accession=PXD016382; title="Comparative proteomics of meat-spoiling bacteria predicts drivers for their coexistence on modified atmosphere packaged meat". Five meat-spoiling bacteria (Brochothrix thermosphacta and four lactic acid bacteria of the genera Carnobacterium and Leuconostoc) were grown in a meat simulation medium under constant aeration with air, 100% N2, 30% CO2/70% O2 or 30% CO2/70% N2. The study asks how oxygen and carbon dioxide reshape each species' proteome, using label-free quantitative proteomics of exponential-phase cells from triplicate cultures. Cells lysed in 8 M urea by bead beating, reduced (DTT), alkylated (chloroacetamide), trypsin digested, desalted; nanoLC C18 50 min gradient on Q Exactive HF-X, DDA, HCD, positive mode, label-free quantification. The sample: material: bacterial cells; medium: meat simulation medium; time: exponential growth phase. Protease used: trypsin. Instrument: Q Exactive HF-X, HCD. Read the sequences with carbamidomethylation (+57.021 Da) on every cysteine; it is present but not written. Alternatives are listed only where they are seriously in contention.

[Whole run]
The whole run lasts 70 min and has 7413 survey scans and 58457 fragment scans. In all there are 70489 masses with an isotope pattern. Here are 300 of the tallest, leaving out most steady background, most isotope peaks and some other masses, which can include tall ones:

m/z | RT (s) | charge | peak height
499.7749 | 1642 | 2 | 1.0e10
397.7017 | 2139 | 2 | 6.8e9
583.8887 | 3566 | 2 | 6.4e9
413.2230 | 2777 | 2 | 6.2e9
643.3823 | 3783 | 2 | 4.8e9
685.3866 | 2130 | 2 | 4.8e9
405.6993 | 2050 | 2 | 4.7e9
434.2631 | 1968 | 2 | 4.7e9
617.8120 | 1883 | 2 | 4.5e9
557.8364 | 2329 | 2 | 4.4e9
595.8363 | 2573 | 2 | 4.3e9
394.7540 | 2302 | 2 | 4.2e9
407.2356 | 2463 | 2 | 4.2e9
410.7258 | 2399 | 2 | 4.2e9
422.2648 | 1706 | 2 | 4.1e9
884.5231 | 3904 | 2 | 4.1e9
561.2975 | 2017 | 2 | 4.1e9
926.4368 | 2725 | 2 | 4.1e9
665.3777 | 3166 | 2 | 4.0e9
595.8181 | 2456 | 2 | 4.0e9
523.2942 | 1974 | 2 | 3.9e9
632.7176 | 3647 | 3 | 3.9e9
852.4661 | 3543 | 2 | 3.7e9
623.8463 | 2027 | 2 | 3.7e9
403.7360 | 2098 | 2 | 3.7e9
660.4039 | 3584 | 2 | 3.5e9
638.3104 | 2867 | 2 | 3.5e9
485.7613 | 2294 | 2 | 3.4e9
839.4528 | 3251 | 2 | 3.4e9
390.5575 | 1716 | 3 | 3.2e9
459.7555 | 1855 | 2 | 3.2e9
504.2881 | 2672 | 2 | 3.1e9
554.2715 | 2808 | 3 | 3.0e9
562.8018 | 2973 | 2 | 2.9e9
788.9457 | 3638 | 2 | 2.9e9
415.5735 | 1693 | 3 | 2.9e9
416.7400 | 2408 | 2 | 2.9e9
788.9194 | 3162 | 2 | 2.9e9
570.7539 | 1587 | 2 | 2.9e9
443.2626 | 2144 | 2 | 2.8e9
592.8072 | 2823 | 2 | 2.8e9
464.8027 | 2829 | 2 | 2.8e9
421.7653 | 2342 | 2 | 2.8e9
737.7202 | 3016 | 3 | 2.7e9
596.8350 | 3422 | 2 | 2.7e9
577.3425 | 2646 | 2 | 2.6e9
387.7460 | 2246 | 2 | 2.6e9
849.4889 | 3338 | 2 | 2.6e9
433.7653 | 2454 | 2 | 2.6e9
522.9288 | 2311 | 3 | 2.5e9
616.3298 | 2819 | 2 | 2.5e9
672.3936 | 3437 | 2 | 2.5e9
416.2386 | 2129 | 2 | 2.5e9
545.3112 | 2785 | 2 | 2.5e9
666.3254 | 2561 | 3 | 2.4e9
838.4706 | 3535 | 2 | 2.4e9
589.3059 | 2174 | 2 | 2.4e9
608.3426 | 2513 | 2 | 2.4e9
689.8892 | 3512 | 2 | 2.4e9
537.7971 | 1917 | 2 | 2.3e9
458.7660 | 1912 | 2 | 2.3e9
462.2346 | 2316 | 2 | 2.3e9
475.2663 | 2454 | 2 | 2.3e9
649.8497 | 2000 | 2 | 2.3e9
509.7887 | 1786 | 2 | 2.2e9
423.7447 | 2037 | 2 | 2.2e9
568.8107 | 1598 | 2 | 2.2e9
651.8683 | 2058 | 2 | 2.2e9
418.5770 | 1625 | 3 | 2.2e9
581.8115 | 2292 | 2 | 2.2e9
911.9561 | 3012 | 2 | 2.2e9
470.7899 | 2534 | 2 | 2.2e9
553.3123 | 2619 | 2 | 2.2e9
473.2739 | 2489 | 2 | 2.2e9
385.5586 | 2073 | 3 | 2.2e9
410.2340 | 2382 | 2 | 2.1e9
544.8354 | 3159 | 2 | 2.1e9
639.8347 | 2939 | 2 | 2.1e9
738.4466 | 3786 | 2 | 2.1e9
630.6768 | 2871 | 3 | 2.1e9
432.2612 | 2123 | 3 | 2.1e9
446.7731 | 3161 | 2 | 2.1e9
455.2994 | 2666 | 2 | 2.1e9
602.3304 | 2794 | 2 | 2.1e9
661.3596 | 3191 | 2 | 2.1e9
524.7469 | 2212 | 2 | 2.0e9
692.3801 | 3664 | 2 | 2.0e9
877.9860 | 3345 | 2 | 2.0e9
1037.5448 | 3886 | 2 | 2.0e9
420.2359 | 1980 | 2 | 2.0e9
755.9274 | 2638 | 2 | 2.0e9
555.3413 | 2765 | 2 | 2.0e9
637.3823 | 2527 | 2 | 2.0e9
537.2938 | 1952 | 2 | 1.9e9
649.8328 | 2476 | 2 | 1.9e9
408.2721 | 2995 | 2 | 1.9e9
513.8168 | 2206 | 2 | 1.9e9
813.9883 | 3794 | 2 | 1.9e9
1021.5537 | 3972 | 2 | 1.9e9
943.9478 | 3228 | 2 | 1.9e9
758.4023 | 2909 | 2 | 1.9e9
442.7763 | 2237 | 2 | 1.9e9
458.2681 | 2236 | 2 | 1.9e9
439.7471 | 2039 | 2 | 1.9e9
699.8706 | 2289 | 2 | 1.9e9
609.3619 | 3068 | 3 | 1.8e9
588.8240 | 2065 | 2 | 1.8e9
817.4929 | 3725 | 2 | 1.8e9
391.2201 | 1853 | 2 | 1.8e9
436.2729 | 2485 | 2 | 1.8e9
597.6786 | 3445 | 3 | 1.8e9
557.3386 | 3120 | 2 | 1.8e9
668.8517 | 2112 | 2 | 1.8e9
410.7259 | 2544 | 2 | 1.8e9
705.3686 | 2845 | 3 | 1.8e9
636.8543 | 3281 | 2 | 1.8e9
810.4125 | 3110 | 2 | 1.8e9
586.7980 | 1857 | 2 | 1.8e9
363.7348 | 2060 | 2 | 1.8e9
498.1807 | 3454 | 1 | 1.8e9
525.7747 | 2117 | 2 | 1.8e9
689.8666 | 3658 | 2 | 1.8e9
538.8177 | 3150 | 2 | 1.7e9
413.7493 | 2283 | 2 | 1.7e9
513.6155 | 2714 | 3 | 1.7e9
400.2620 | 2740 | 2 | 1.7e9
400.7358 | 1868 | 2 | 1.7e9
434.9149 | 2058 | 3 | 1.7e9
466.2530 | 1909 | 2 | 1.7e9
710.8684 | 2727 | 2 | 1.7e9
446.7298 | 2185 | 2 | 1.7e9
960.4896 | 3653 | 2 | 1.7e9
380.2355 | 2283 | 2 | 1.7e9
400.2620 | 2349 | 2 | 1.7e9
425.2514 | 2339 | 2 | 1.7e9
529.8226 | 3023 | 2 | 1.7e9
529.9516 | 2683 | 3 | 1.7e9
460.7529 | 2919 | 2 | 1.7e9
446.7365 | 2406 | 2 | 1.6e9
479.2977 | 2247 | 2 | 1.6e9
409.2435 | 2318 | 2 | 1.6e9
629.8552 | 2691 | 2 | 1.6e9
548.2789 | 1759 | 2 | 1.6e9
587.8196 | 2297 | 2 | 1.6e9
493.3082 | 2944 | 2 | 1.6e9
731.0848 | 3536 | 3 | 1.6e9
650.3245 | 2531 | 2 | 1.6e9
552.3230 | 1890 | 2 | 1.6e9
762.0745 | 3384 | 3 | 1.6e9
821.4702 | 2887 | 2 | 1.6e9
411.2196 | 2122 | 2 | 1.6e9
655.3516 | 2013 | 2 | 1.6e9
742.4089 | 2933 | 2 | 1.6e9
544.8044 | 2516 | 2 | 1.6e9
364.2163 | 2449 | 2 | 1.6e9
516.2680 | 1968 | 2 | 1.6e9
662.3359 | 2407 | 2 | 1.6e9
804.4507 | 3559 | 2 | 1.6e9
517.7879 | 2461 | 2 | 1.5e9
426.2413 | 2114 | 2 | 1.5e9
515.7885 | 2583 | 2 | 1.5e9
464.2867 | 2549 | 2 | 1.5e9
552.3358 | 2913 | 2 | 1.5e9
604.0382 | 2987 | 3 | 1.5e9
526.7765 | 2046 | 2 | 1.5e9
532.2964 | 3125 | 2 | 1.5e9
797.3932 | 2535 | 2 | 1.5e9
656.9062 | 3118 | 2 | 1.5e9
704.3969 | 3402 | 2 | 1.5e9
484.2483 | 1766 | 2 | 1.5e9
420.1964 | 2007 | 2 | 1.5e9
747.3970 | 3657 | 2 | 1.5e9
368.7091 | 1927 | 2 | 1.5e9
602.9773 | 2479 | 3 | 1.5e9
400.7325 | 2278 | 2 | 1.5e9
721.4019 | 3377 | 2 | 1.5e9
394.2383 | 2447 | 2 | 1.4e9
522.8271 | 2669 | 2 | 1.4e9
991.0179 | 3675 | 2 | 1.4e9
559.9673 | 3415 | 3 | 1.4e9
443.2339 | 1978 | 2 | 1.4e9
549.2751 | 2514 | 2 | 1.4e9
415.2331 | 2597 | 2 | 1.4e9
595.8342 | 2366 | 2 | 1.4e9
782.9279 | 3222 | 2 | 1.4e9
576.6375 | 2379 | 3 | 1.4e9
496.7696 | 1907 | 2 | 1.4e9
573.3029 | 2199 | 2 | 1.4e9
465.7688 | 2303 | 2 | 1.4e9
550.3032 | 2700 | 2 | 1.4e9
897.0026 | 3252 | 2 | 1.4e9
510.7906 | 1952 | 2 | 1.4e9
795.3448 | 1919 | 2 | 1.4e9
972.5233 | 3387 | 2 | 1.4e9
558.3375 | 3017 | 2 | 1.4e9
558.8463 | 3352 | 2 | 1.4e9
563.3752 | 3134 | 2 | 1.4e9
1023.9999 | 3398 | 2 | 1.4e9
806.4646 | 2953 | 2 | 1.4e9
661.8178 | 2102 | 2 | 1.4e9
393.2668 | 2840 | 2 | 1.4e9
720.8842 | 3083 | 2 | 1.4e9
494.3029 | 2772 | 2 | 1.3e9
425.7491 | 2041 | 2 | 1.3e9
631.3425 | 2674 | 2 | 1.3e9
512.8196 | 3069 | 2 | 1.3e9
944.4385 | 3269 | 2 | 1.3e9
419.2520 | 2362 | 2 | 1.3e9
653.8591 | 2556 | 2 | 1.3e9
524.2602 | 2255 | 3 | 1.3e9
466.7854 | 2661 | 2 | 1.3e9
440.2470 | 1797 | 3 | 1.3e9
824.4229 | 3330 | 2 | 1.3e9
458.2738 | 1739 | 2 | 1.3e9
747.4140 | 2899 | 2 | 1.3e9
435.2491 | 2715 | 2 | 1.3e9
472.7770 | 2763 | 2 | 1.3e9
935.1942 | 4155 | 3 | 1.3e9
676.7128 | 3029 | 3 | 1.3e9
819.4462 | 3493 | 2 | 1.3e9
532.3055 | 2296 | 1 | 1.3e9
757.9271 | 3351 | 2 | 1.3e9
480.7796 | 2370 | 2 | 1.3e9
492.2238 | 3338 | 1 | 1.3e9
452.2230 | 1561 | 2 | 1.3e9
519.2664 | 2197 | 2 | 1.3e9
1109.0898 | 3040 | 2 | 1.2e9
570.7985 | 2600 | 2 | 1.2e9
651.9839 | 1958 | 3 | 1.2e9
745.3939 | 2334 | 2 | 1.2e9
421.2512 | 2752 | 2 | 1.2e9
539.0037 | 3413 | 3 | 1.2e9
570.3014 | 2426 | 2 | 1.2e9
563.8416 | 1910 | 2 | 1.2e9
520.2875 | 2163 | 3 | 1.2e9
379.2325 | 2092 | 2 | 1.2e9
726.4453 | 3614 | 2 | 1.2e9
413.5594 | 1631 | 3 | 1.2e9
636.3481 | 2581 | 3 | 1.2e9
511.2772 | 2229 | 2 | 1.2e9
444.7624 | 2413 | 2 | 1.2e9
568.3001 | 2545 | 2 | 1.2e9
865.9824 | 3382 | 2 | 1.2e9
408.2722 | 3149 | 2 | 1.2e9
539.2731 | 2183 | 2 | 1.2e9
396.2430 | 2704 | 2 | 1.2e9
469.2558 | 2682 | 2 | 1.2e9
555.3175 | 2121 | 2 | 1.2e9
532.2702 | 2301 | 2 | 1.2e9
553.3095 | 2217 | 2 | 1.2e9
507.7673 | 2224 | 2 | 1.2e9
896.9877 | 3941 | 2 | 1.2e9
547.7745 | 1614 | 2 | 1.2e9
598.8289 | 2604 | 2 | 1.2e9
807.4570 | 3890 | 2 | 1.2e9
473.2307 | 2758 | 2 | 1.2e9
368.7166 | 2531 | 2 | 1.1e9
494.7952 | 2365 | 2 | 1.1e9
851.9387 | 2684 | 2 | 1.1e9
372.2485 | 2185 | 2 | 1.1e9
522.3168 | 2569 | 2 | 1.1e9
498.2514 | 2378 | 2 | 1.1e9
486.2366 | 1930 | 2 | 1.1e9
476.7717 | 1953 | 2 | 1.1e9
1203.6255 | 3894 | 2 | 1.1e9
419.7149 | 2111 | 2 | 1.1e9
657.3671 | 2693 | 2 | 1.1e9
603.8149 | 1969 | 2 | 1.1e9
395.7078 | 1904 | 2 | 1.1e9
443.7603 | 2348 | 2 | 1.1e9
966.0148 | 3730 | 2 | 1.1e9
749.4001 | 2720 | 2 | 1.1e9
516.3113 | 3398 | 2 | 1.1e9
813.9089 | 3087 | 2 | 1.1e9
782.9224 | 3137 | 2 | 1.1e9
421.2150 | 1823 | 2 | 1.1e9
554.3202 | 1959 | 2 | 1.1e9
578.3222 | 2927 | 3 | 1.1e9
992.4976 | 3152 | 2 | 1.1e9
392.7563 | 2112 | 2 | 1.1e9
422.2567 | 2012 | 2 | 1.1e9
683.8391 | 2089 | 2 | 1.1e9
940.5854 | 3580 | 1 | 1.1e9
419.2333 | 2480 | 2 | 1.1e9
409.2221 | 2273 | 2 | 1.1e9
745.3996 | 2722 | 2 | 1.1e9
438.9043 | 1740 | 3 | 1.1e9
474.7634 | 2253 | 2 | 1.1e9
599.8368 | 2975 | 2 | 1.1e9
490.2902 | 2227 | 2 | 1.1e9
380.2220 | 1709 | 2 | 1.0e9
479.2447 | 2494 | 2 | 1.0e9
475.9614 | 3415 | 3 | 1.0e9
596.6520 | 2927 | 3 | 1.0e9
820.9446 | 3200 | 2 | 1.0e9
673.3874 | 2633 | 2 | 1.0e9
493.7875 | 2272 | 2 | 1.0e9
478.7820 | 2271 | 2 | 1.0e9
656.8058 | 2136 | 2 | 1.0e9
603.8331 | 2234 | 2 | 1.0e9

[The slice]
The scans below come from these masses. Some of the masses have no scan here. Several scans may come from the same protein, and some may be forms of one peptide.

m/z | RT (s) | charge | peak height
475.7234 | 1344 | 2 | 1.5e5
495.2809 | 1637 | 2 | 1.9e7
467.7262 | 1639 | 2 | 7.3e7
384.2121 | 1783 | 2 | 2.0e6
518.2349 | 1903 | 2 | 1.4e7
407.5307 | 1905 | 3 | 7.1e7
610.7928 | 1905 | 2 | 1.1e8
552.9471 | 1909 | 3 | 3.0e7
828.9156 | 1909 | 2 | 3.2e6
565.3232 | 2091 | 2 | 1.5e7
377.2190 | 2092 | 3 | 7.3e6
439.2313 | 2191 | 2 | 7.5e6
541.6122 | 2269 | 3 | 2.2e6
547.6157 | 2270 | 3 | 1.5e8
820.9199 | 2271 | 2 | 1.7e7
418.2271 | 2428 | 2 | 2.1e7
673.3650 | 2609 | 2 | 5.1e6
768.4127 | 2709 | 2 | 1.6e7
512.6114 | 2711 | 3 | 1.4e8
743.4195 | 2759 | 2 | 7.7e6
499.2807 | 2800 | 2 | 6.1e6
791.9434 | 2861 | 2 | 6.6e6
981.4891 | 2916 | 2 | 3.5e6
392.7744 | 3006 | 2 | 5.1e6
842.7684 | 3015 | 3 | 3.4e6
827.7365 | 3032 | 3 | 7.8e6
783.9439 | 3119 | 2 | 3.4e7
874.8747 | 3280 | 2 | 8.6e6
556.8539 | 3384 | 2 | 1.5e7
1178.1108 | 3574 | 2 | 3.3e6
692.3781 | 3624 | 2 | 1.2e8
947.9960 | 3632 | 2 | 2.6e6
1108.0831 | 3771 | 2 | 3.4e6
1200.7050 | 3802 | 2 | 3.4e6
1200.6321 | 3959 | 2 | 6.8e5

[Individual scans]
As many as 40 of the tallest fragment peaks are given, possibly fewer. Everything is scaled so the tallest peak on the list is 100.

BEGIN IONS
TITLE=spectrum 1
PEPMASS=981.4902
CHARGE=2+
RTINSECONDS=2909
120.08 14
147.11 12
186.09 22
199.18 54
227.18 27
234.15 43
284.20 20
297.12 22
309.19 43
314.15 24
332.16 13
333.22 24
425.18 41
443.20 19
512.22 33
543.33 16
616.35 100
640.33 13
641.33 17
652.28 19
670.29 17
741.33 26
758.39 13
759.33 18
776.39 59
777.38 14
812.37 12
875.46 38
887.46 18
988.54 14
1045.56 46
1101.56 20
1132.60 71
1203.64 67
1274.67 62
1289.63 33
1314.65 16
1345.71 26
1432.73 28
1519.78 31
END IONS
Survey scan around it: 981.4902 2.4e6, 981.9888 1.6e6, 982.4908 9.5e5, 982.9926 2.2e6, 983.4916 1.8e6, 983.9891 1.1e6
Proposed peptide: EGAGQSSAAASGIVCPWVSK
Conf.: 99%
Fragment ions:
y1: 147.11
y2: 234.15
y3: 333.22
y5: 616.35
y6: 776.39
y7: 875.46
y8: 988.54
y9: 1045.56
y10: 1132.60
y11: 1203.64
y12: 1274.67
y13: 1345.71
y15: 1519.78
b5: 443.20
b9: 759.33
b4-H2O: 297.12
b5-H2O: 425.18
b6-H2O: 512.22
b8-H2O: 670.29
b9-H2O: 741.33
b10-H2O: 812.37
int GQ: 186.09
int GAGQ: 314.15

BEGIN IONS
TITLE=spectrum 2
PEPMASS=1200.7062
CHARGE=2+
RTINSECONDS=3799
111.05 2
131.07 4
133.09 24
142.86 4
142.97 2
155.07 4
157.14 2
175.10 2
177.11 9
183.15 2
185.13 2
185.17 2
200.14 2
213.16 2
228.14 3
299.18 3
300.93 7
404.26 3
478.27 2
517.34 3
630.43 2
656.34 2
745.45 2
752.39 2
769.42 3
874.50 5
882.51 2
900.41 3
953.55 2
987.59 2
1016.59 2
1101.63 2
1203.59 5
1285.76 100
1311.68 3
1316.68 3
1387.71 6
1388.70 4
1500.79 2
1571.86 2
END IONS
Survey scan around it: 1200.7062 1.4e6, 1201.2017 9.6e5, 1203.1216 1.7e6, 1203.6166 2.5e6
Proposed peptide: EQLSEVEIALTVVEIDLLKEK isolated at M+2
Conf.: 80%
Fragment ions:
y3: 404.26
y4: 517.34
y5: 630.43
y6: 745.45
y8: 987.59

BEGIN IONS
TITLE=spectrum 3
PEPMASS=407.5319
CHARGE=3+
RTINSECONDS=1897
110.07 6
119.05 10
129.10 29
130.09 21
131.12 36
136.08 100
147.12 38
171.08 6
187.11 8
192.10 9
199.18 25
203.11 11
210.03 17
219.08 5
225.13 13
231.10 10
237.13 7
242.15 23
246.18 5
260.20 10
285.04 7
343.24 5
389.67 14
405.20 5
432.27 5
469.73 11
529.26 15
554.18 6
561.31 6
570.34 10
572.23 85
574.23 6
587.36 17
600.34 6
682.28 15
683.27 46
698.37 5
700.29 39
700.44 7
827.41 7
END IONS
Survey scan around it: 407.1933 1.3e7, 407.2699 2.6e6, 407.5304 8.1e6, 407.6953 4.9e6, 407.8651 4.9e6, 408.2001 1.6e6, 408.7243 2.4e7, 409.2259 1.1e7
Proposed peptide: YTEEHEWVK
Conf.: 99%
Fragment ions:
y1: 147.12
y2: 246.18
y3: 432.27
y4: 561.31
y5: 698.37
y6: 827.41
y8++: 529.26
y1-H2O: 129.10
y1-NH3: 130.09
y6-H2O++: 405.20
y7-H2O++: 469.73
a2: 237.13
immonium H: 110.07
immonium Y: 136.08

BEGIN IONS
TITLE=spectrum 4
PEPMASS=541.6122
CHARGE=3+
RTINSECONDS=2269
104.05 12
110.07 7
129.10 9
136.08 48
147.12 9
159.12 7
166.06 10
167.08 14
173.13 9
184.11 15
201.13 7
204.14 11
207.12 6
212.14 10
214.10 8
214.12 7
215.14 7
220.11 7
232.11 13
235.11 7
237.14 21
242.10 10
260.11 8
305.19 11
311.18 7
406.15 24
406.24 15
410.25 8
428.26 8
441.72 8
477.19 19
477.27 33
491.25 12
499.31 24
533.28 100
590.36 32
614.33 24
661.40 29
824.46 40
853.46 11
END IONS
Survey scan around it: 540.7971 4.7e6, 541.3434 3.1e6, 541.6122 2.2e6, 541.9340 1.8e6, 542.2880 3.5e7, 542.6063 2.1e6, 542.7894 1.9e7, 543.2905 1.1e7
Proposed peptide: VHSVESMGT[Dehydrated]VDGPGIR
Conf.: 20%
Alternative assignments: VHSVES[Dehydrated]MGTVDGPGIR, 5%; VHS[Dehydrated]VESMGTVDGPGIR, 5%
Fragment ions, assuming the first:
y5: 499.31
y6: 614.33
y9: 853.46
b2: 237.14
immonium M: 104.05
immonium H: 110.07

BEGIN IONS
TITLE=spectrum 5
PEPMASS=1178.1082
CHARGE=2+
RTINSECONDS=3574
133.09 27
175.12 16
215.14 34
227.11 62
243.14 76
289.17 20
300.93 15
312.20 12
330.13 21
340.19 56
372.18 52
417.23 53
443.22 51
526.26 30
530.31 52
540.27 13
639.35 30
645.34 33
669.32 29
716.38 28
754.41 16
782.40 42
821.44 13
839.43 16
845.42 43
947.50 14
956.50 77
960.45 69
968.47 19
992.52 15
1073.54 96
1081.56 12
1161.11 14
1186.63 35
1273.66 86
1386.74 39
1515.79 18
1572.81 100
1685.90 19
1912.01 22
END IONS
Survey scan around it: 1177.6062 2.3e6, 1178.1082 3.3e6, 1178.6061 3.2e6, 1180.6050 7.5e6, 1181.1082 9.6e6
Proposed peptide: LEEAPEIGELSILDEADIQNR isolated at M+1
Conf.: 99%
Fragment ions:
y1: 175.12
y2: 289.17
y3: 417.23
y4: 530.31
y5: 645.34
y6: 716.38
y7: 845.42
y8: 960.45
y9: 1073.54
y10: 1186.63
y11: 1273.66
y12: 1386.74
y13: 1515.79
y14: 1572.81
y15: 1685.90
y17: 1912.01
y17++: 956.50
b2: 243.14
b3: 372.18
b4: 443.22
b5: 540.27
b6: 669.32
b7: 782.40
b8: 839.43
b9: 968.47
b10: 1081.56
y17-H2O++: 947.50
a2: 215.14
a7: 754.41
int PE: 227.11
int EEA: 330.13
int PEI: 340.19
int PEIGE: 526.26
int PEIGEL: 639.35

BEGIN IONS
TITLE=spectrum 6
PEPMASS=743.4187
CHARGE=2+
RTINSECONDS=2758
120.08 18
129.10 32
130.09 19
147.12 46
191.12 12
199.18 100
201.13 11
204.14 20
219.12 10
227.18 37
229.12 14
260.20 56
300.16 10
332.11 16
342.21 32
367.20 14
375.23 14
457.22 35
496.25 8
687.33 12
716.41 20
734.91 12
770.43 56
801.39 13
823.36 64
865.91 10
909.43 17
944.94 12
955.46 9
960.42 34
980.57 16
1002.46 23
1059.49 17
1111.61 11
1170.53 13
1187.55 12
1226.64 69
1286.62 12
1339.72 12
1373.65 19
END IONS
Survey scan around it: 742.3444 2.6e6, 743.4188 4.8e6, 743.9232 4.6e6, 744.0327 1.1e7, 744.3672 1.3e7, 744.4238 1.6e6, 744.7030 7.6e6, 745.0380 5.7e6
Proposed peptide: RIQGESVPLMDIK
Conf.: 90%
Fragment ions:
y1: 147.12
y2: 260.20
y3: 375.23
y6: 716.41
b7: 770.43
b9: 980.57
b10: 1111.61
b11: 1226.64
b12: 1339.72
y1-H2O: 129.10
y1-NH3: 130.09
precursor-NH3++: 734.91
int PLMD: 457.22
Apparently also in the isolation window: ILDASEDLSVQVHPDDEYGK [z=3] - y2 204.14, b2 227.18, b3 342.21, y3 367.20, y4 496.25, y7 823.36, y8 960.42, y9 1059.49, y10 1187.55, y11 1286.62, y12 1373.65

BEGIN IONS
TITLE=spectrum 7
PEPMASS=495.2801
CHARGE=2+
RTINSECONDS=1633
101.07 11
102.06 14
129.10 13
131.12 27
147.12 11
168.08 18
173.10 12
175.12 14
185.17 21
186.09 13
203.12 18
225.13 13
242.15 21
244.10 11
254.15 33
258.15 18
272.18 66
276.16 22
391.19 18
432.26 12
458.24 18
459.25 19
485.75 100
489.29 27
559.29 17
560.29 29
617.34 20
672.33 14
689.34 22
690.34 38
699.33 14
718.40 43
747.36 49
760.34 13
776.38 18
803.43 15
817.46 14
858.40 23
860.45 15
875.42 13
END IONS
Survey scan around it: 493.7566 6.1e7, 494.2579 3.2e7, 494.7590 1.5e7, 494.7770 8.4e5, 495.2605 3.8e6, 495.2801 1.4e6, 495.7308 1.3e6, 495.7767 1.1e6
Proposed peptide: ATVTQGGISR
Conf.: 99%
Fragment ions:
y1: 175.12
y5: 489.29
y6: 617.34
y7: 718.40
y8: 817.46
b2: 173.10
b3-H2O: 254.15
immonium Q: 101.07

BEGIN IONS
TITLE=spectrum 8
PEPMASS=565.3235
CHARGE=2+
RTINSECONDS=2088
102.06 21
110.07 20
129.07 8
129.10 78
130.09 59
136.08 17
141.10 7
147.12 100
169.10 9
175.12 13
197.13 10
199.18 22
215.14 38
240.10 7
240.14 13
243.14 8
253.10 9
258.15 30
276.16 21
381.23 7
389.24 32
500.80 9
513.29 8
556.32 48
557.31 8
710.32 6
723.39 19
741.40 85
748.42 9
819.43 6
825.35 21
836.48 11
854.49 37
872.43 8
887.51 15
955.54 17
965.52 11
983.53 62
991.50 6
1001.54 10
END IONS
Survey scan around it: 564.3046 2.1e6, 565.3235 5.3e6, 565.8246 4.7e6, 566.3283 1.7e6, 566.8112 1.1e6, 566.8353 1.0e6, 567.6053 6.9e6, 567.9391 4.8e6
Proposed peptide: EINRLDLEK
Conf.: 99%
Fragment ions:
y1: 147.12
y2: 276.16
y3: 389.24
y7: 887.51
y8++: 500.80
b2: 243.14
b4: 513.29
b6: 741.40
b7: 854.49
b8: 983.53
y1-H2O: 129.10
y1-NH3: 130.09
y2-H2O: 258.15
b6-H2O: 723.39
b7-H2O: 836.48
b8-H2O: 965.52
a1: 102.06
a2: 215.14
a8: 955.54
precursor-H2O++: 556.32

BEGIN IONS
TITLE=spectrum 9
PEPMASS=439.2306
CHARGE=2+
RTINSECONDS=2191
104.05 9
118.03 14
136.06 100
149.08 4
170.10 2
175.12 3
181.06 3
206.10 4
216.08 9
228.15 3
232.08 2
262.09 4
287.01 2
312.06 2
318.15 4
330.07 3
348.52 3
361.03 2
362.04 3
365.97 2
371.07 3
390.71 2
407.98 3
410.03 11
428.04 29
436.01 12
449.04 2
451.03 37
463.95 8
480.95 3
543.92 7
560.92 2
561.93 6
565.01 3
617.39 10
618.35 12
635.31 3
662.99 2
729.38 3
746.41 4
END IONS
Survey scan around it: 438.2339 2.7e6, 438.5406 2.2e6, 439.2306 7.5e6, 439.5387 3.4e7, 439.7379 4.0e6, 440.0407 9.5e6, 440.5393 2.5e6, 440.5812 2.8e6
Proposed peptide: MQGCLLR
Conf.: 45%
Fragment ions:
y1: 175.12
y5: 618.35
y6: 746.41
y6-NH3: 729.38
immonium M: 104.05

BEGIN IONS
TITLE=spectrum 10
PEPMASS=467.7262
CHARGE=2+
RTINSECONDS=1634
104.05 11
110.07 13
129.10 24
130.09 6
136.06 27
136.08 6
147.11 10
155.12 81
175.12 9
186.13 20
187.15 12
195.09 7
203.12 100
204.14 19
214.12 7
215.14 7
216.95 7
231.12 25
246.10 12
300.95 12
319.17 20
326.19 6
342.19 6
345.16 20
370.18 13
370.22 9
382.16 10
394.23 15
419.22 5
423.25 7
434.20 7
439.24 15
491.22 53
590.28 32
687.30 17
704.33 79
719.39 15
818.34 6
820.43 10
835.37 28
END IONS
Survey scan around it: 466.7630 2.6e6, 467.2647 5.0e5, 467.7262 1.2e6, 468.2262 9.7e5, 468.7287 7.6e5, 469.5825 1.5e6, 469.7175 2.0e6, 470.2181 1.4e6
Proposed peptide: VMNVGDDGK
Conf.: 99%
Fragment ions:
y1: 147.11
y2: 204.14
y3: 319.17
y4: 434.20
y5: 491.22
y6: 590.28
y7: 704.33
y8: 835.37
b2: 231.12
b3: 345.16
y1-H2O: 129.10
y1-NH3: 130.09
y2-H2O: 186.13
y7-NH3: 687.30
y8-NH3: 818.34
a2: 203.12
int NV: 214.12
int MN: 246.10
immonium M: 104.05

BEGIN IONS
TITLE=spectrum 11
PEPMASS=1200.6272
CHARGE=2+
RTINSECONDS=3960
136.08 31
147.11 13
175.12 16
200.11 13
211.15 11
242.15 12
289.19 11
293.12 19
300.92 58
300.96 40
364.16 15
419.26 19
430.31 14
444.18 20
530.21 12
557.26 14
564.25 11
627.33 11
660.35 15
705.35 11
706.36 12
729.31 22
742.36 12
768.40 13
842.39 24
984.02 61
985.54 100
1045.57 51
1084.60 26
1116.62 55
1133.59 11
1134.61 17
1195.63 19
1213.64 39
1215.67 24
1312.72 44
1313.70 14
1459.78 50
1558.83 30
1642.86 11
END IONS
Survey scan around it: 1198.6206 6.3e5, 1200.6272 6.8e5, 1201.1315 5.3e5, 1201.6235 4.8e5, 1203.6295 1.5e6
Proposed peptide: AQDELGDIVFVEVPEVDDVLAK
Conf.: 99%
Fragment ions:
y1: 147.11
y4: 430.31
y6: 660.35
y9: 985.54
y10: 1084.60
y11: 1213.64
y12: 1312.72
y13: 1459.78
y14: 1558.83
b2: 200.11
b4: 444.18
b5: 557.26
b7: 729.31
b8: 842.39
y11-H2O: 1195.63

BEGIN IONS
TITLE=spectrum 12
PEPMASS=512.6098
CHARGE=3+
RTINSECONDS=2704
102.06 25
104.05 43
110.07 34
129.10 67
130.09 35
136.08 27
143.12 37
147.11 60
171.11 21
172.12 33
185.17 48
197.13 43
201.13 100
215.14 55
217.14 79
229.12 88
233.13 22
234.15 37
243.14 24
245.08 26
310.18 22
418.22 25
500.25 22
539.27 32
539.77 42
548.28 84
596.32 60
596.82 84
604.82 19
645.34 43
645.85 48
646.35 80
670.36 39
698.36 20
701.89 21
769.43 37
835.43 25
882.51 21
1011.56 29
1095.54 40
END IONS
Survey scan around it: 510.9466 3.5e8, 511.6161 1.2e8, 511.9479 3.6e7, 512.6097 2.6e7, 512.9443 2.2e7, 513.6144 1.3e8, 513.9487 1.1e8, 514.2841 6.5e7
Proposed peptide: VEVLPYHTMGVYK
Conf.: 99%
Fragment ions:
y1: 147.11
y2: 310.18
y6: 698.36
y7: 835.43
y7++: 418.22
y9: 1095.54
y9++: 548.28
y10++: 604.82
b2: 229.12
y1-H2O: 129.10
y1-NH3: 130.09
y9-H2O++: 539.27
y11-H2O++: 645.34
a2: 201.13
immonium E: 102.06
immonium M: 104.05
immonium H: 110.07
immonium Y: 136.08
y9-H2O++ isotope: 539.77
y11-H2O++ isotope: 645.85

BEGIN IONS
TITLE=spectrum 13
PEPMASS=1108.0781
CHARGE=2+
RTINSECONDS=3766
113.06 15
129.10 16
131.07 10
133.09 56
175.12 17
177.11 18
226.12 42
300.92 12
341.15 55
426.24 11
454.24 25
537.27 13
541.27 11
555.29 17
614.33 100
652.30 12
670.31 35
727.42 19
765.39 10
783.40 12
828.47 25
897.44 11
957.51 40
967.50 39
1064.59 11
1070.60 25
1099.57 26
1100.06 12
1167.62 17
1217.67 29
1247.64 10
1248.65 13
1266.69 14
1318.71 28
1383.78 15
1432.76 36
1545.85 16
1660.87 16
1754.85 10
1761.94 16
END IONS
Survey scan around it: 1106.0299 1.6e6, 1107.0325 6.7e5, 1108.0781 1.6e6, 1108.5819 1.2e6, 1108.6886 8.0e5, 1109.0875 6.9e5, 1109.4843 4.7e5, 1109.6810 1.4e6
Proposed peptide: PQDLTDLNTFIETLPNVER
Conf.: 99%
Fragment ions:
y1: 175.12
y5: 614.33
y6: 727.42
y7: 828.47
y8: 957.51
y9: 1070.60
y10: 1217.67
y11: 1318.71
y12: 1432.76
y13: 1545.85
y14: 1660.87
y15: 1761.94
b2: 226.12
b3: 341.15
b4: 454.24
b5: 555.29
b6: 670.31
b7: 783.40
b8: 897.44
b5-H2O: 537.27
b6-H2O: 652.30
b7-H2O: 765.39
a4: 426.24
precursor-NH3++: 1099.57

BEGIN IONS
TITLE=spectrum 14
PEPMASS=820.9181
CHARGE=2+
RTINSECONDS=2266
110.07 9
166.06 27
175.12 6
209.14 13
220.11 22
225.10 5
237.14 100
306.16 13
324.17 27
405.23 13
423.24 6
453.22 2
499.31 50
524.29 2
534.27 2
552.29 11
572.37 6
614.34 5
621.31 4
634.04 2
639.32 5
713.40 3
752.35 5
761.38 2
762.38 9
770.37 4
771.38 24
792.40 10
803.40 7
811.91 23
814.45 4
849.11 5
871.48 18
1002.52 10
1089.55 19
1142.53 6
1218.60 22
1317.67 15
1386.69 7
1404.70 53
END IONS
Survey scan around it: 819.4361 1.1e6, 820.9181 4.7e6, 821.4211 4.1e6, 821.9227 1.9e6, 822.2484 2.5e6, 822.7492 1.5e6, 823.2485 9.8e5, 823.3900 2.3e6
Proposed peptide: VHSVESMGTVDGPGIR
Conf.: 99%
Fragment ions:
y1: 175.12
y5: 499.31
y6: 614.34
y7: 713.40
y8: 814.45
y9: 871.48
y10: 1002.52
y11: 1089.55
y12: 1218.60
y13: 1317.67
y14: 1404.70
y15++: 771.38
b2: 237.14
b3: 324.17
b4: 423.24
b5: 552.29
b6: 639.32
b7: 770.37
b11: 1142.53
y14-H2O: 1386.69
y15-H2O++: 762.38
b3-H2O: 306.16
b4-H2O: 405.23
b5-H2O: 534.27
b6-H2O: 621.31
b7-H2O: 752.35
a2: 209.14
a5: 524.29
precursor-H2O++: 811.91
int HS: 225.10
int HSVE: 453.22
immonium H: 110.07

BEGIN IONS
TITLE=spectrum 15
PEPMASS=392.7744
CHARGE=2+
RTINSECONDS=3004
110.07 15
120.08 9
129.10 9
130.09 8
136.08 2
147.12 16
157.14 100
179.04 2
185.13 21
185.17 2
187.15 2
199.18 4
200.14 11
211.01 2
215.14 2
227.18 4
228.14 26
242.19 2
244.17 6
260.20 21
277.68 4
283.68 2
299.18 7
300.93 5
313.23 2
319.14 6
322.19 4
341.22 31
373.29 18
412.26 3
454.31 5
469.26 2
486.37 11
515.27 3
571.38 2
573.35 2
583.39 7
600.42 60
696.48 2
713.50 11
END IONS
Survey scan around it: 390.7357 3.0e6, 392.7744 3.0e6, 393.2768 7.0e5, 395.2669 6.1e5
Proposed peptide: ALNILLK
Conf.: 99%
Fragment ions:
y1: 147.12
y2: 260.20
y3: 373.29
y4: 486.37
y5: 600.42
y6: 713.50
b2: 185.13
b3: 299.18
b4: 412.26
y1-H2O: 129.10
y1-NH3: 130.09
y2-H2O: 242.19
y5-NH3: 583.39
y6-NH3: 696.48
a2: 157.14
int IL-CO: 199.18
int LN-CO: 200.14
int IL: 227.18
int LN: 228.14
int LNI: 341.22
int LNIL: 454.31

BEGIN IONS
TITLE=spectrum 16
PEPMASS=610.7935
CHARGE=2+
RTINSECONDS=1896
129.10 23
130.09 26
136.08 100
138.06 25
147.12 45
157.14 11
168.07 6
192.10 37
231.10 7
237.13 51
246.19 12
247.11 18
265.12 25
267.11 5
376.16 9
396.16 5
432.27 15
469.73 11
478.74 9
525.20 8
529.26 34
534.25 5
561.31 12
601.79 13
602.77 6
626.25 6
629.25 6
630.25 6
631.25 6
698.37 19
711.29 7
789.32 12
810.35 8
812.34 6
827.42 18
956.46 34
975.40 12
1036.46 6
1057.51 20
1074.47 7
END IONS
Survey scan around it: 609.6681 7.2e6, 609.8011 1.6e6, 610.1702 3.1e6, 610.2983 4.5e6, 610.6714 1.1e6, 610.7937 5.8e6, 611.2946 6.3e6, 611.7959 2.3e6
The same neutral mass as scan 3, in a different charge state and at about the same time. Recurring here: scan 3's y1, y2, y3, y4, y5, y6 and y8++.
Proposed peptide: YTEEHEWVK
Conf.: 99%
Fragment ions:
y1: 147.12
y2: 246.19
y3: 432.27
y4: 561.31
y5: 698.37
y6: 827.42
y7: 956.46
y7++: 478.74
y8: 1057.51
y8++: 529.26
b2: 265.12
b6: 789.32
b7: 975.40
b8: 1074.47
y1-H2O: 129.10
y1-NH3: 130.09
y7-H2O++: 469.73
b2-H2O: 247.11
b3-H2O: 376.16
a2: 237.13
precursor-H2O++: 601.79
int TE: 231.10
int EH: 267.11
int EEH: 396.16
int EEHE: 525.20
immonium Y: 136.08

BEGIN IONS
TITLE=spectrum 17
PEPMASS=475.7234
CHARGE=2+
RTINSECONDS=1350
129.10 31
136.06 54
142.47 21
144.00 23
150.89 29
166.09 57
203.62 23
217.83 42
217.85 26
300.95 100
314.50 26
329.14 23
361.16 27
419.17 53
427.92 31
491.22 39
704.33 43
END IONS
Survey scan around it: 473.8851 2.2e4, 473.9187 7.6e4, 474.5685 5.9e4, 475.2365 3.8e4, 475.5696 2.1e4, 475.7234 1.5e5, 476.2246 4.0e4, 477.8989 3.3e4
Compared with scan 10, the neutral mass is about 15.99 Da heavier. The peaks in common include that scan's y5 and y7. Moved by the same mass: scan 10's b3 to 361.16.
Proposed peptide: VM[Oxidation]NVGDDGK
Conf.: 90%
Fragment ions:
y5: 491.22
y7: 704.33
b3: 361.16

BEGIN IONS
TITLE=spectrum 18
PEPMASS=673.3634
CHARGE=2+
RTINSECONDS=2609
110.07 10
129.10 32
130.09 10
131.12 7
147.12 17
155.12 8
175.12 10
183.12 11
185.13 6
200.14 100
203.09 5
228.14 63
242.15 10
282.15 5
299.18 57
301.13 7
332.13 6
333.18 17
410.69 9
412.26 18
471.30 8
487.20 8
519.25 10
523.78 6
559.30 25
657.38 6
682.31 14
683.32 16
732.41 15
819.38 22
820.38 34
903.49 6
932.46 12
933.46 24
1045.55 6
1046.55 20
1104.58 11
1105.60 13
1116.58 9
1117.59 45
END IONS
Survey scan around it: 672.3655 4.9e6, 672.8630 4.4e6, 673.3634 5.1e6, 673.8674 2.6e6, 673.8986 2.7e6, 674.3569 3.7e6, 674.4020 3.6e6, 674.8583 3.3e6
Proposed peptide: IQGESVPLM[Oxidation]DIK
Conf.: 75%
Fragment ions:
y1: 147.12
y6: 732.41
y10: 1104.58
b2: 242.15
b3: 299.18
y1-H2O: 129.10
y1-NH3: 130.09
b3-NH3: 282.15

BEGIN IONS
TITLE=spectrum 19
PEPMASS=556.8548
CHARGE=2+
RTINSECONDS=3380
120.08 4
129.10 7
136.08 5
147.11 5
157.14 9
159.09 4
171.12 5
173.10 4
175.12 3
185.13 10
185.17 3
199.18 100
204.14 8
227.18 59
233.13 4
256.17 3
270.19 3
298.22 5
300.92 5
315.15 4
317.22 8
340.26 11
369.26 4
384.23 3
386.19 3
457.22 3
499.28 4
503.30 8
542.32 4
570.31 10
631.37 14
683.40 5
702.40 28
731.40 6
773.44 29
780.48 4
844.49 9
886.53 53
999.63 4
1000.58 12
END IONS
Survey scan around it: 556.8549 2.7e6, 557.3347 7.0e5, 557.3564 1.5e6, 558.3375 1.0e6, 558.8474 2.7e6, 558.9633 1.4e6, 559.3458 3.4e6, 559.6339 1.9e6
Proposed peptide: IILAAGAWLGK
Conf.: 99%
Fragment ions:
y1: 147.11
y2: 204.14
y3: 317.22
y4: 503.30
y6: 631.37
y7: 702.40
y8: 773.44
y9: 886.53
b2: 227.18
b3: 340.26
y1-H2O: 129.10
a2: 199.18
int LA-CO: 157.14
int LG: 171.12
int LA: 185.13
int LAA: 256.17
int ILA: 298.22
int GAW: 315.15
int ILAA: 369.26
int AGAW: 386.19
immonium W: 159.09

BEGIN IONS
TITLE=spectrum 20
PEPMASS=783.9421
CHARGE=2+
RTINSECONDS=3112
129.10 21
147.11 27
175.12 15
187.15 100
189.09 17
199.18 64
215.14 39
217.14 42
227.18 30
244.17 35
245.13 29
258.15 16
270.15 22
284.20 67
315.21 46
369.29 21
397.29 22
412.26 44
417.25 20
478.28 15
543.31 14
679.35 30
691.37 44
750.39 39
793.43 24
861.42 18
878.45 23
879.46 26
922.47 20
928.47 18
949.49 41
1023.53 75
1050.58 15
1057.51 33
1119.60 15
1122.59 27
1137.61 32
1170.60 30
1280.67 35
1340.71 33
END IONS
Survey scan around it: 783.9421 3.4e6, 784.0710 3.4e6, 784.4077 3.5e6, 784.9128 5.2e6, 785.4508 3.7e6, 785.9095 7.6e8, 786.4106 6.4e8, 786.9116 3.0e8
Proposed peptide: IIGLLEQQEMPAPK
Conf.: 99%
Fragment ions:
y1: 147.11
y2: 244.17
y3: 315.21
y4: 412.26
y5: 543.31
y8: 928.47
y9: 1057.51
y10: 1170.60
y12: 1340.71
b2: 227.18
b3: 284.20
b4: 397.29
y1-H2O: 129.10
b10-H2O: 1137.61
a2: 199.18
a4: 369.29
Apparently also in the isolation window: STVGTVTEINDYLR [z=2] - y1 175.12, b2 189.09, y6 793.43, y7 922.47, y8 1023.53, y9 1122.59, y11 1280.67

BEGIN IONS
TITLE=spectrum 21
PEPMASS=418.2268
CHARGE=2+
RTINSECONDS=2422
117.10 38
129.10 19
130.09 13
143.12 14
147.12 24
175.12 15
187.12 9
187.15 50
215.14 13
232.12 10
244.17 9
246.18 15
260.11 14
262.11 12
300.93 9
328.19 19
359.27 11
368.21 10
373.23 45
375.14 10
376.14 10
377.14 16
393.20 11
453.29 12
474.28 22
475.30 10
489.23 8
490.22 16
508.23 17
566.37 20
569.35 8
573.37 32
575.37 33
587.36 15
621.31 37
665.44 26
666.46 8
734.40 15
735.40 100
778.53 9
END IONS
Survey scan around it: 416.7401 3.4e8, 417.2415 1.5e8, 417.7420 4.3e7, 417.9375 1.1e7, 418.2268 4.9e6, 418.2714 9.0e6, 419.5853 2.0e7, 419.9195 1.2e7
Proposed peptide: TLIDSMR
Conf.: 75%
Fragment ions:
y1: 175.12
y3: 393.20
y4: 508.23
y5: 621.31
y6: 734.40
b2: 215.14
a2: 187.15

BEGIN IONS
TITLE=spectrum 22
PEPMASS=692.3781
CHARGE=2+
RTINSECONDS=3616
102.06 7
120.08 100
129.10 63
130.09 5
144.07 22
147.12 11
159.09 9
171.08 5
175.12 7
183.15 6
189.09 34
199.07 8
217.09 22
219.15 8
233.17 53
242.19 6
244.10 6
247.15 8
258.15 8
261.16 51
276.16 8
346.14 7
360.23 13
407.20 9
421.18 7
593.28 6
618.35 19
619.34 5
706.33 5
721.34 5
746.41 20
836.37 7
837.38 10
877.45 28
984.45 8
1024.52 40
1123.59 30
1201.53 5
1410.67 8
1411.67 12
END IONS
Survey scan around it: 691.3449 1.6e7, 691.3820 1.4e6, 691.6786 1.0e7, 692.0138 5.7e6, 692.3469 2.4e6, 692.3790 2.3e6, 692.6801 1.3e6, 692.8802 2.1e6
Proposed peptide: FIVFMQGCLLR
Conf.: 99%
Fragment ions:
y1: 175.12
y5: 618.35
y6: 746.41
y7: 877.45
y8: 1024.52
y9: 1123.59
b2: 261.16
b3: 360.23
a2: 233.17
int VF-CO: 219.15
int VF: 247.15
immonium F: 120.08

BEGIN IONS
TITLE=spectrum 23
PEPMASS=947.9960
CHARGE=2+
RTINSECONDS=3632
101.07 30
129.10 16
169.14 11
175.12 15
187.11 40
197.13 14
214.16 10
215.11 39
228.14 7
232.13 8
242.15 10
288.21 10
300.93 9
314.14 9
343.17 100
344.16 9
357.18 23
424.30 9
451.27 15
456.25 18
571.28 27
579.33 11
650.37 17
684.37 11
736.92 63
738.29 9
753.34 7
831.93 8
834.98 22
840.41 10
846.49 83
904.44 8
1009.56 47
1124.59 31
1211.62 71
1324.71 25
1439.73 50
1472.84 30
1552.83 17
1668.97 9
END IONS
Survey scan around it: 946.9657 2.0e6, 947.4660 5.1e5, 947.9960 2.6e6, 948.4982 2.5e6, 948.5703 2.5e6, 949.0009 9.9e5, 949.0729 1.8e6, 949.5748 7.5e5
Proposed peptide: DVQIDLSDYPVAQYLR
Conf.: 99%
Fragment ions:
y1: 175.12
y2: 288.21
y3: 451.27
y4: 579.33
y5: 650.37
y7: 846.49
y8: 1009.56
y9: 1124.59
y10: 1211.62
y11: 1324.71
y12: 1439.73
y13: 1552.83
b2: 215.11
b3: 343.17
b4: 456.25
b5: 571.28
b6: 684.37
y14-H2O++: 831.93
a2: 187.11
int PV-CO: 169.14
int PV: 197.13
int QI-CO: 214.16
int VQ: 228.14
int QI: 242.15
int QID: 357.18
immonium Q: 101.07

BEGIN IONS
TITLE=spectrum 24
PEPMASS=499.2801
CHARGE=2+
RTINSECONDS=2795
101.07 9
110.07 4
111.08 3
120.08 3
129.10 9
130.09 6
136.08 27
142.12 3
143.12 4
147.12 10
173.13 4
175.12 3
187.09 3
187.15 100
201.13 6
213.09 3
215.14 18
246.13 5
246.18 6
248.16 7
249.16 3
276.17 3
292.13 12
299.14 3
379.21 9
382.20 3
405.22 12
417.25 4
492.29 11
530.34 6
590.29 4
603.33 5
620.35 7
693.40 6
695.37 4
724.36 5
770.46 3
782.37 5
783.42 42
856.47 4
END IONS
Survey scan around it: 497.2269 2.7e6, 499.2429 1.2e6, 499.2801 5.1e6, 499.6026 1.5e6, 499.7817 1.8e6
Proposed peptide: TLYQLMTK
Conf.: 99%
Fragment ions:
y1: 147.12
y2: 248.16
y3: 379.21
y4: 492.29
y5: 620.35
y6: 783.42
b2: 215.14
y1-H2O: 129.10
y1-NH3: 130.09
y5-NH3: 603.33
a2: 187.15
int YQ: 292.13
int LYQ: 405.22
immonium Q: 101.07
immonium Y: 136.08

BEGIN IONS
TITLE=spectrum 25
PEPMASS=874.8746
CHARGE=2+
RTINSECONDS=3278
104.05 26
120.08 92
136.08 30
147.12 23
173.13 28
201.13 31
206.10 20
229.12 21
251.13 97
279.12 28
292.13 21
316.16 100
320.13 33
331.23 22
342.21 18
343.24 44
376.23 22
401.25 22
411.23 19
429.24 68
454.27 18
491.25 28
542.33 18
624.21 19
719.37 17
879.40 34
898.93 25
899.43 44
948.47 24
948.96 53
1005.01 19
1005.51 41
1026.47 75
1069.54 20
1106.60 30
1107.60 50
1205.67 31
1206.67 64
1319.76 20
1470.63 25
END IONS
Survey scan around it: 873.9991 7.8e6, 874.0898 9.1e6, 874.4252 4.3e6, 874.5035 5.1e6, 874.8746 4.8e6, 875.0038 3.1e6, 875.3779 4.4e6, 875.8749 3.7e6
Proposed peptide: MFDDDVFCDIDTQK
Conf.: 99%
Fragment ions:
y1: 147.12
y3: 376.23
y4: 491.25
y6: 719.37
y7: 879.40
y8: 1026.47
y12: 1470.63
b2: 279.12
b5: 624.21
a2: 251.13
immonium M: 104.05
immonium F: 120.08
Apparently also in the isolation window: SIDLIVSNTGYIQPVK [z=2] - b2 201.13, b3 316.16, y3 343.24, b4 429.24, b5 542.33, y10 1106.60, y11 1205.67

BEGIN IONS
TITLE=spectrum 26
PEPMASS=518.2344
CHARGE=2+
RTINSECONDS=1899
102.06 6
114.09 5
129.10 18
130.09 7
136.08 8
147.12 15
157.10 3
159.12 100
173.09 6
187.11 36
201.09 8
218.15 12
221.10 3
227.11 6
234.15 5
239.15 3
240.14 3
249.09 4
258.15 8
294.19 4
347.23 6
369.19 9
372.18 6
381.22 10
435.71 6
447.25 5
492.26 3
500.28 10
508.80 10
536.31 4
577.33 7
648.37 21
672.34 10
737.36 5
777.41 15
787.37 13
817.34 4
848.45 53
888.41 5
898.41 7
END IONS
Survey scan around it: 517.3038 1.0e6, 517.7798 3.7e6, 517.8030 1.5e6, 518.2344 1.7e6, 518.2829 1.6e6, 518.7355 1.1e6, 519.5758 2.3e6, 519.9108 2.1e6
Proposed peptide: M[Oxidation]TDYQSFK
Conf.: 99%
Fragment ions:
y1: 147.12
y2: 294.19
y3: 381.22
y5: 672.34
y6: 787.37
b2: 249.09
y1-H2O: 129.10
y1-NH3: 130.09
y4-NH3: 492.26
y7-H2O++: 435.71
a2: 221.10
immonium Y: 136.08

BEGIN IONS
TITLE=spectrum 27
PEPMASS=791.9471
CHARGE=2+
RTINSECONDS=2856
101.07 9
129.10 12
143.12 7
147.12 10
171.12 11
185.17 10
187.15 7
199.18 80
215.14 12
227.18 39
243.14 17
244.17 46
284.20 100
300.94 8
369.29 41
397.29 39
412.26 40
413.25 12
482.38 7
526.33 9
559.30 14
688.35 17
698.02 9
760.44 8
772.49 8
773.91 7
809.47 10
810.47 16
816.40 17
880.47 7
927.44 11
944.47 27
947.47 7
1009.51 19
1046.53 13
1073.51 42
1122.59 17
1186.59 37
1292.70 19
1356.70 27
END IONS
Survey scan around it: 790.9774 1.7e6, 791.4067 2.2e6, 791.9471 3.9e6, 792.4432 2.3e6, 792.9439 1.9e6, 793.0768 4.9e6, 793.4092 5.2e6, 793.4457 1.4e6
Relative to scan 20, the neutral mass is about 16.01 Da heavier. Shared peaks include that scan's b2, b3, b4, y1, y2 and y4. Moved by the same mass: that scan's y8 to 944.47, y9 to 1073.51, y10 to 1186.59, y12 to 1356.70.
Proposed peptide: IIGLLEQQEM[Oxidation]PAPK
Conf.: 90%
Fragment ions:
y1: 147.12
y2: 244.17
y4: 412.26
y5: 559.30
y6: 688.35
y7: 816.40
y8: 944.47
y9: 1073.51
y10: 1186.59
y12: 1356.70
b2: 227.18
b3: 284.20
b4: 397.29
y1-H2O: 129.10
y8-CH4SO: 880.47
y8-NH3: 927.44
y9-CH4SO: 1009.51
y10-CH4SO: 1122.59
y12-CH4SO: 1292.70
a2: 199.18
a4: 369.29
int IG-CO: 143.12
int IG: 171.12
int LE-CO: 215.14
int LE: 243.14
int GLLE: 413.25
immonium Q: 101.07

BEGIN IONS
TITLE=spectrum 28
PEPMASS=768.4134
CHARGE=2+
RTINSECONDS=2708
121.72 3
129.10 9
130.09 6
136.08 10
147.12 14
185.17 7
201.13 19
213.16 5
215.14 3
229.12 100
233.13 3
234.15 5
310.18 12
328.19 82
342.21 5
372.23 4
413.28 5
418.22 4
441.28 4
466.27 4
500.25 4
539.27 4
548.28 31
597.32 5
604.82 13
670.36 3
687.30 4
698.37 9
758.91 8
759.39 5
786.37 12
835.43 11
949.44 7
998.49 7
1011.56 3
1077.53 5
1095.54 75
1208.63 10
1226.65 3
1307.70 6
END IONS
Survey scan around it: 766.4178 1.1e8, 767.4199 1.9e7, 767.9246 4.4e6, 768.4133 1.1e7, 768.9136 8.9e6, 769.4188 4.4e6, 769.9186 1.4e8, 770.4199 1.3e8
Same neutral mass as scan 12, in a different charge state and at about the same time. Recurring here: scan 12's y1, y2, y6, y7, y7++, y9, y9++ and y10++.
Proposed peptide: VEVLPYHTMGVYK
Conf.: 99%
Fragment ions:
y1: 147.12
y2: 310.18
y4: 466.27
y5: 597.32
y6: 698.37
y7: 835.43
y7++: 418.22
y8: 998.49
y9: 1095.54
y9++: 548.28
y10: 1208.63
y10++: 604.82
y11: 1307.70
b2: 229.12
b3: 328.19
b4: 441.28
b11: 1226.65
y1-H2O: 129.10
y1-NH3: 130.09
y9-H2O: 1077.53
y9-H2O++: 539.27
a2: 201.13
a4: 413.28
int VL-CO: 185.17
int VL: 213.16
int EVL: 342.21
int PYHTMG: 687.30
immonium Y: 136.08

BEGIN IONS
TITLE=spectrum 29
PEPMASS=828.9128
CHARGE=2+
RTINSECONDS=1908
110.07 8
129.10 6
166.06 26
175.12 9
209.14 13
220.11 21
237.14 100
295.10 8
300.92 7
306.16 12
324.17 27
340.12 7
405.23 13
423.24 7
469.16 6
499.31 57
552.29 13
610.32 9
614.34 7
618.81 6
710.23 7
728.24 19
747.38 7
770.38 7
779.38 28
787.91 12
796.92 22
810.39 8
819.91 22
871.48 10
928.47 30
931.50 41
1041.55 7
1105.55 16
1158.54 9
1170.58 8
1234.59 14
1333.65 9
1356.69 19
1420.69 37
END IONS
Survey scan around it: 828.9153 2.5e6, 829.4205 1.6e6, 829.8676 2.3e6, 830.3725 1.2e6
Relative to scan 14, the neutral mass is about 15.99 Da heavier. Shared peaks include scan 14's b2, b3, b4, b5, y1, y5, y6 and y9. Shifted by that mass, divided by the ion's charge: scan 14's y11 to 1105.55, y12 to 1234.59, y14 to 1420.69, y15++ to 779.38.
Proposed peptide: VHSVESM[Oxidation]GTVDGPGIR
Conf.: 90%
Fragment ions:
y1: 175.12
y5: 499.31
y6: 614.34
y9: 871.48
y11: 1105.55
y12: 1234.59
y14: 1420.69
y15++: 779.38
b2: 237.14
b3: 324.17
b4: 423.24
b5: 552.29
y11-CH4SO: 1041.55
y14-CH4SO: 1356.69
y15-CH4SO++: 747.38
y15-H2O++: 770.38
b3-H2O: 306.16
b4-H2O: 405.23
a2: 209.14
precursor-CH4SO++: 796.92
precursor-H2O++: 819.91
immonium H: 110.07

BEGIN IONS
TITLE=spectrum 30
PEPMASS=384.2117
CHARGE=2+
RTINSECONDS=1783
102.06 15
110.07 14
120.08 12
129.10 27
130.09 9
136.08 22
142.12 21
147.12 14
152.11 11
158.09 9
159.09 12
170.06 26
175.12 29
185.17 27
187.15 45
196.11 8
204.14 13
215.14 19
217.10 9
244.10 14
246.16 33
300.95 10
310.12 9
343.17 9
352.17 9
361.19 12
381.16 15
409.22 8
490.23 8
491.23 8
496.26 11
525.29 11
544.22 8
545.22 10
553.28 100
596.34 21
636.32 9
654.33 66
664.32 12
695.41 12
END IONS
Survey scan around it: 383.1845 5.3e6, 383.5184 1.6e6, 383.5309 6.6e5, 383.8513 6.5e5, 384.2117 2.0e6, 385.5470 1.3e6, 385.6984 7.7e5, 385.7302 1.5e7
Proposed peptide: LTGSFSR
Conf.: 99%
Fragment ions:
y1: 175.12
y3: 409.22
y4: 496.26
y5: 553.28
y6: 654.33
b2: 215.14
y1-NH3: 158.09
y6-H2O: 636.32
a2: 187.15
immonium F: 120.08

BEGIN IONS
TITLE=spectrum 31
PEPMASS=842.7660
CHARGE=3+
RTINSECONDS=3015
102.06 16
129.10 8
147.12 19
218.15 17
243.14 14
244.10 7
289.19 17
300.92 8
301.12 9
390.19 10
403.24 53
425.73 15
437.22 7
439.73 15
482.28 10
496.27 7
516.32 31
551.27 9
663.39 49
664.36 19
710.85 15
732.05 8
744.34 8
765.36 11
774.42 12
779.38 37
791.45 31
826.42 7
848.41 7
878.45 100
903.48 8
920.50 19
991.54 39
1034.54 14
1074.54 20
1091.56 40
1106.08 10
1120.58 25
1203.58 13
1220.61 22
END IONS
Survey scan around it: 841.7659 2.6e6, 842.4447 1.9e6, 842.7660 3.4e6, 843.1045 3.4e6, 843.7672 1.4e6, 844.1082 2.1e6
Proposed peptide: unidentified

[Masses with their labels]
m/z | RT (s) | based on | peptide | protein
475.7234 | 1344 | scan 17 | VM[Oxidation]NVGDDGK | Putative RNA degradation protein (A0A1D2JZ21)
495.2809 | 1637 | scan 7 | ATVTQGGISR | MarR family transcriptional regulator (A0A1D2LJZ3)
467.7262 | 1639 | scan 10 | VMNVGDDGK | Putative RNA degradation protein (A0A1D2JZ21)
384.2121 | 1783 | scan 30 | LTGSFSR | rsgA
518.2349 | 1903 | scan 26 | M[Oxidation]TDYQSFK | gcvH
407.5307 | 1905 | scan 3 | YTEEHEWVK | gcvH
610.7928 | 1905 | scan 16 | YTEEHEWVK | gcvH
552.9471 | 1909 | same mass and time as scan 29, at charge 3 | VHSVESM[Oxidation]GTVDGPGIR | pflA
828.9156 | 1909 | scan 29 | VHSVESM[Oxidation]GTVDGPGIR | pflA
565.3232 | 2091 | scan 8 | EINRLDLEK | tmk
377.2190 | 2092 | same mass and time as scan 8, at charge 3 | EINRLDLEK | tmk
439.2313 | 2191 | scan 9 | MQGCLLR (only a guess) | pflA, if the peptide is right
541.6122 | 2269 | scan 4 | VHSVESMGT[Dehydrated]VDGPGIR (only a guess) | pflA, if the peptide is right
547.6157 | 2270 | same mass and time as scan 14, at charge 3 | VHSVESMGTVDGPGIR | pflA
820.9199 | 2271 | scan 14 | VHSVESMGTVDGPGIR | pflA
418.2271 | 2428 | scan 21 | TLIDSMR (uncertain) | minD, if the peptide is right
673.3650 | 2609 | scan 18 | IQGESVPLM[Oxidation]DIK (uncertain) | minD, if the peptide is right
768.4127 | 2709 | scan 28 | VEVLPYHTMGVYK | pflA
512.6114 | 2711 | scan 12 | VEVLPYHTMGVYK | pflA
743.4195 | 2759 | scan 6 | RIQGESVPLMDIK | minD
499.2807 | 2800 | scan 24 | TLYQLMTK | MarR family transcriptional regulator (A0A1D2LJZ3)
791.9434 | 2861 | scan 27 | IIGLLEQQEM[Oxidation]PAPK | minD
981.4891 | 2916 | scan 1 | EGAGQSSAAASGIVCPWVSK | dadA
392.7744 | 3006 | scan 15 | ALNILLK | Phosphotransferase (A0A1D2KV45)
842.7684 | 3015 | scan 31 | unknown | -
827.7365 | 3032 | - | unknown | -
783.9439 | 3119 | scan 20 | IIGLLEQQEMPAPK | minD
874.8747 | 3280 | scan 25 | MFDDDVFCDIDTQK | dadA
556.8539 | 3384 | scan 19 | IILAAGAWLGK | dadA
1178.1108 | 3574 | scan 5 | LEEAPEIGELSILDEADIQNR isolated at M+1 | dadA
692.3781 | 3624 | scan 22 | FIVFMQGCLLR | pflA
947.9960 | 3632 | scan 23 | DVQIDLSDYPVAQYLR | dadA
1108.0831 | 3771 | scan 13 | PQDLTDLNTFIETLPNVER | pflA
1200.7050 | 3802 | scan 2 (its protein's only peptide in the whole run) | EQLSEVEIALTVVEIDLLKEK isolated at M+2 (uncertain) | smc, if the peptide is right (rests on one peptide)
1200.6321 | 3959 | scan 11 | AQDELGDIVFVEVPEVDDVLAK | gcvH

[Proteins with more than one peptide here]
- Scans 1, 5, 19, 23 and 25: 5 peptides of D-amino acid oxidase (dadA, A0A2X0QJ37). These scans cover residues 33-52, 112-132, 199-223 and 353-368 of its 371 residues.
- Scans 3, 11, 16 and 26: 3 peptides of Glycine cleavage system H protein (gcvH, A0A1D2LX22). These scans cover residues 1-17 and 31-52 of its 126 residues.
- Scans 6, 20 and 27: 2 peptides of Septum site-determining protein MinD (minD, A0A1D2KDS7). These scans cover residues 156-169 and 237-249 of its 264 residues. Scans 18 and 21 may belong here too.
- Scans 7 and 24: 2 peptides of MarR family transcriptional regulator (BTBSAS_160051, A0A1D2LJZ3). These scans cover residues 60-69 and 127-134 of its 143 residues.
- Scans 12, 13, 14, 22, 28 and 29: 4 peptides of Pyruvate formate-lyase-activating enzyme (pflA, A0A1D2L398). These scans cover residues 9-35 and 184-215 of its 249 residues. Scans 4 and 9 may belong here too.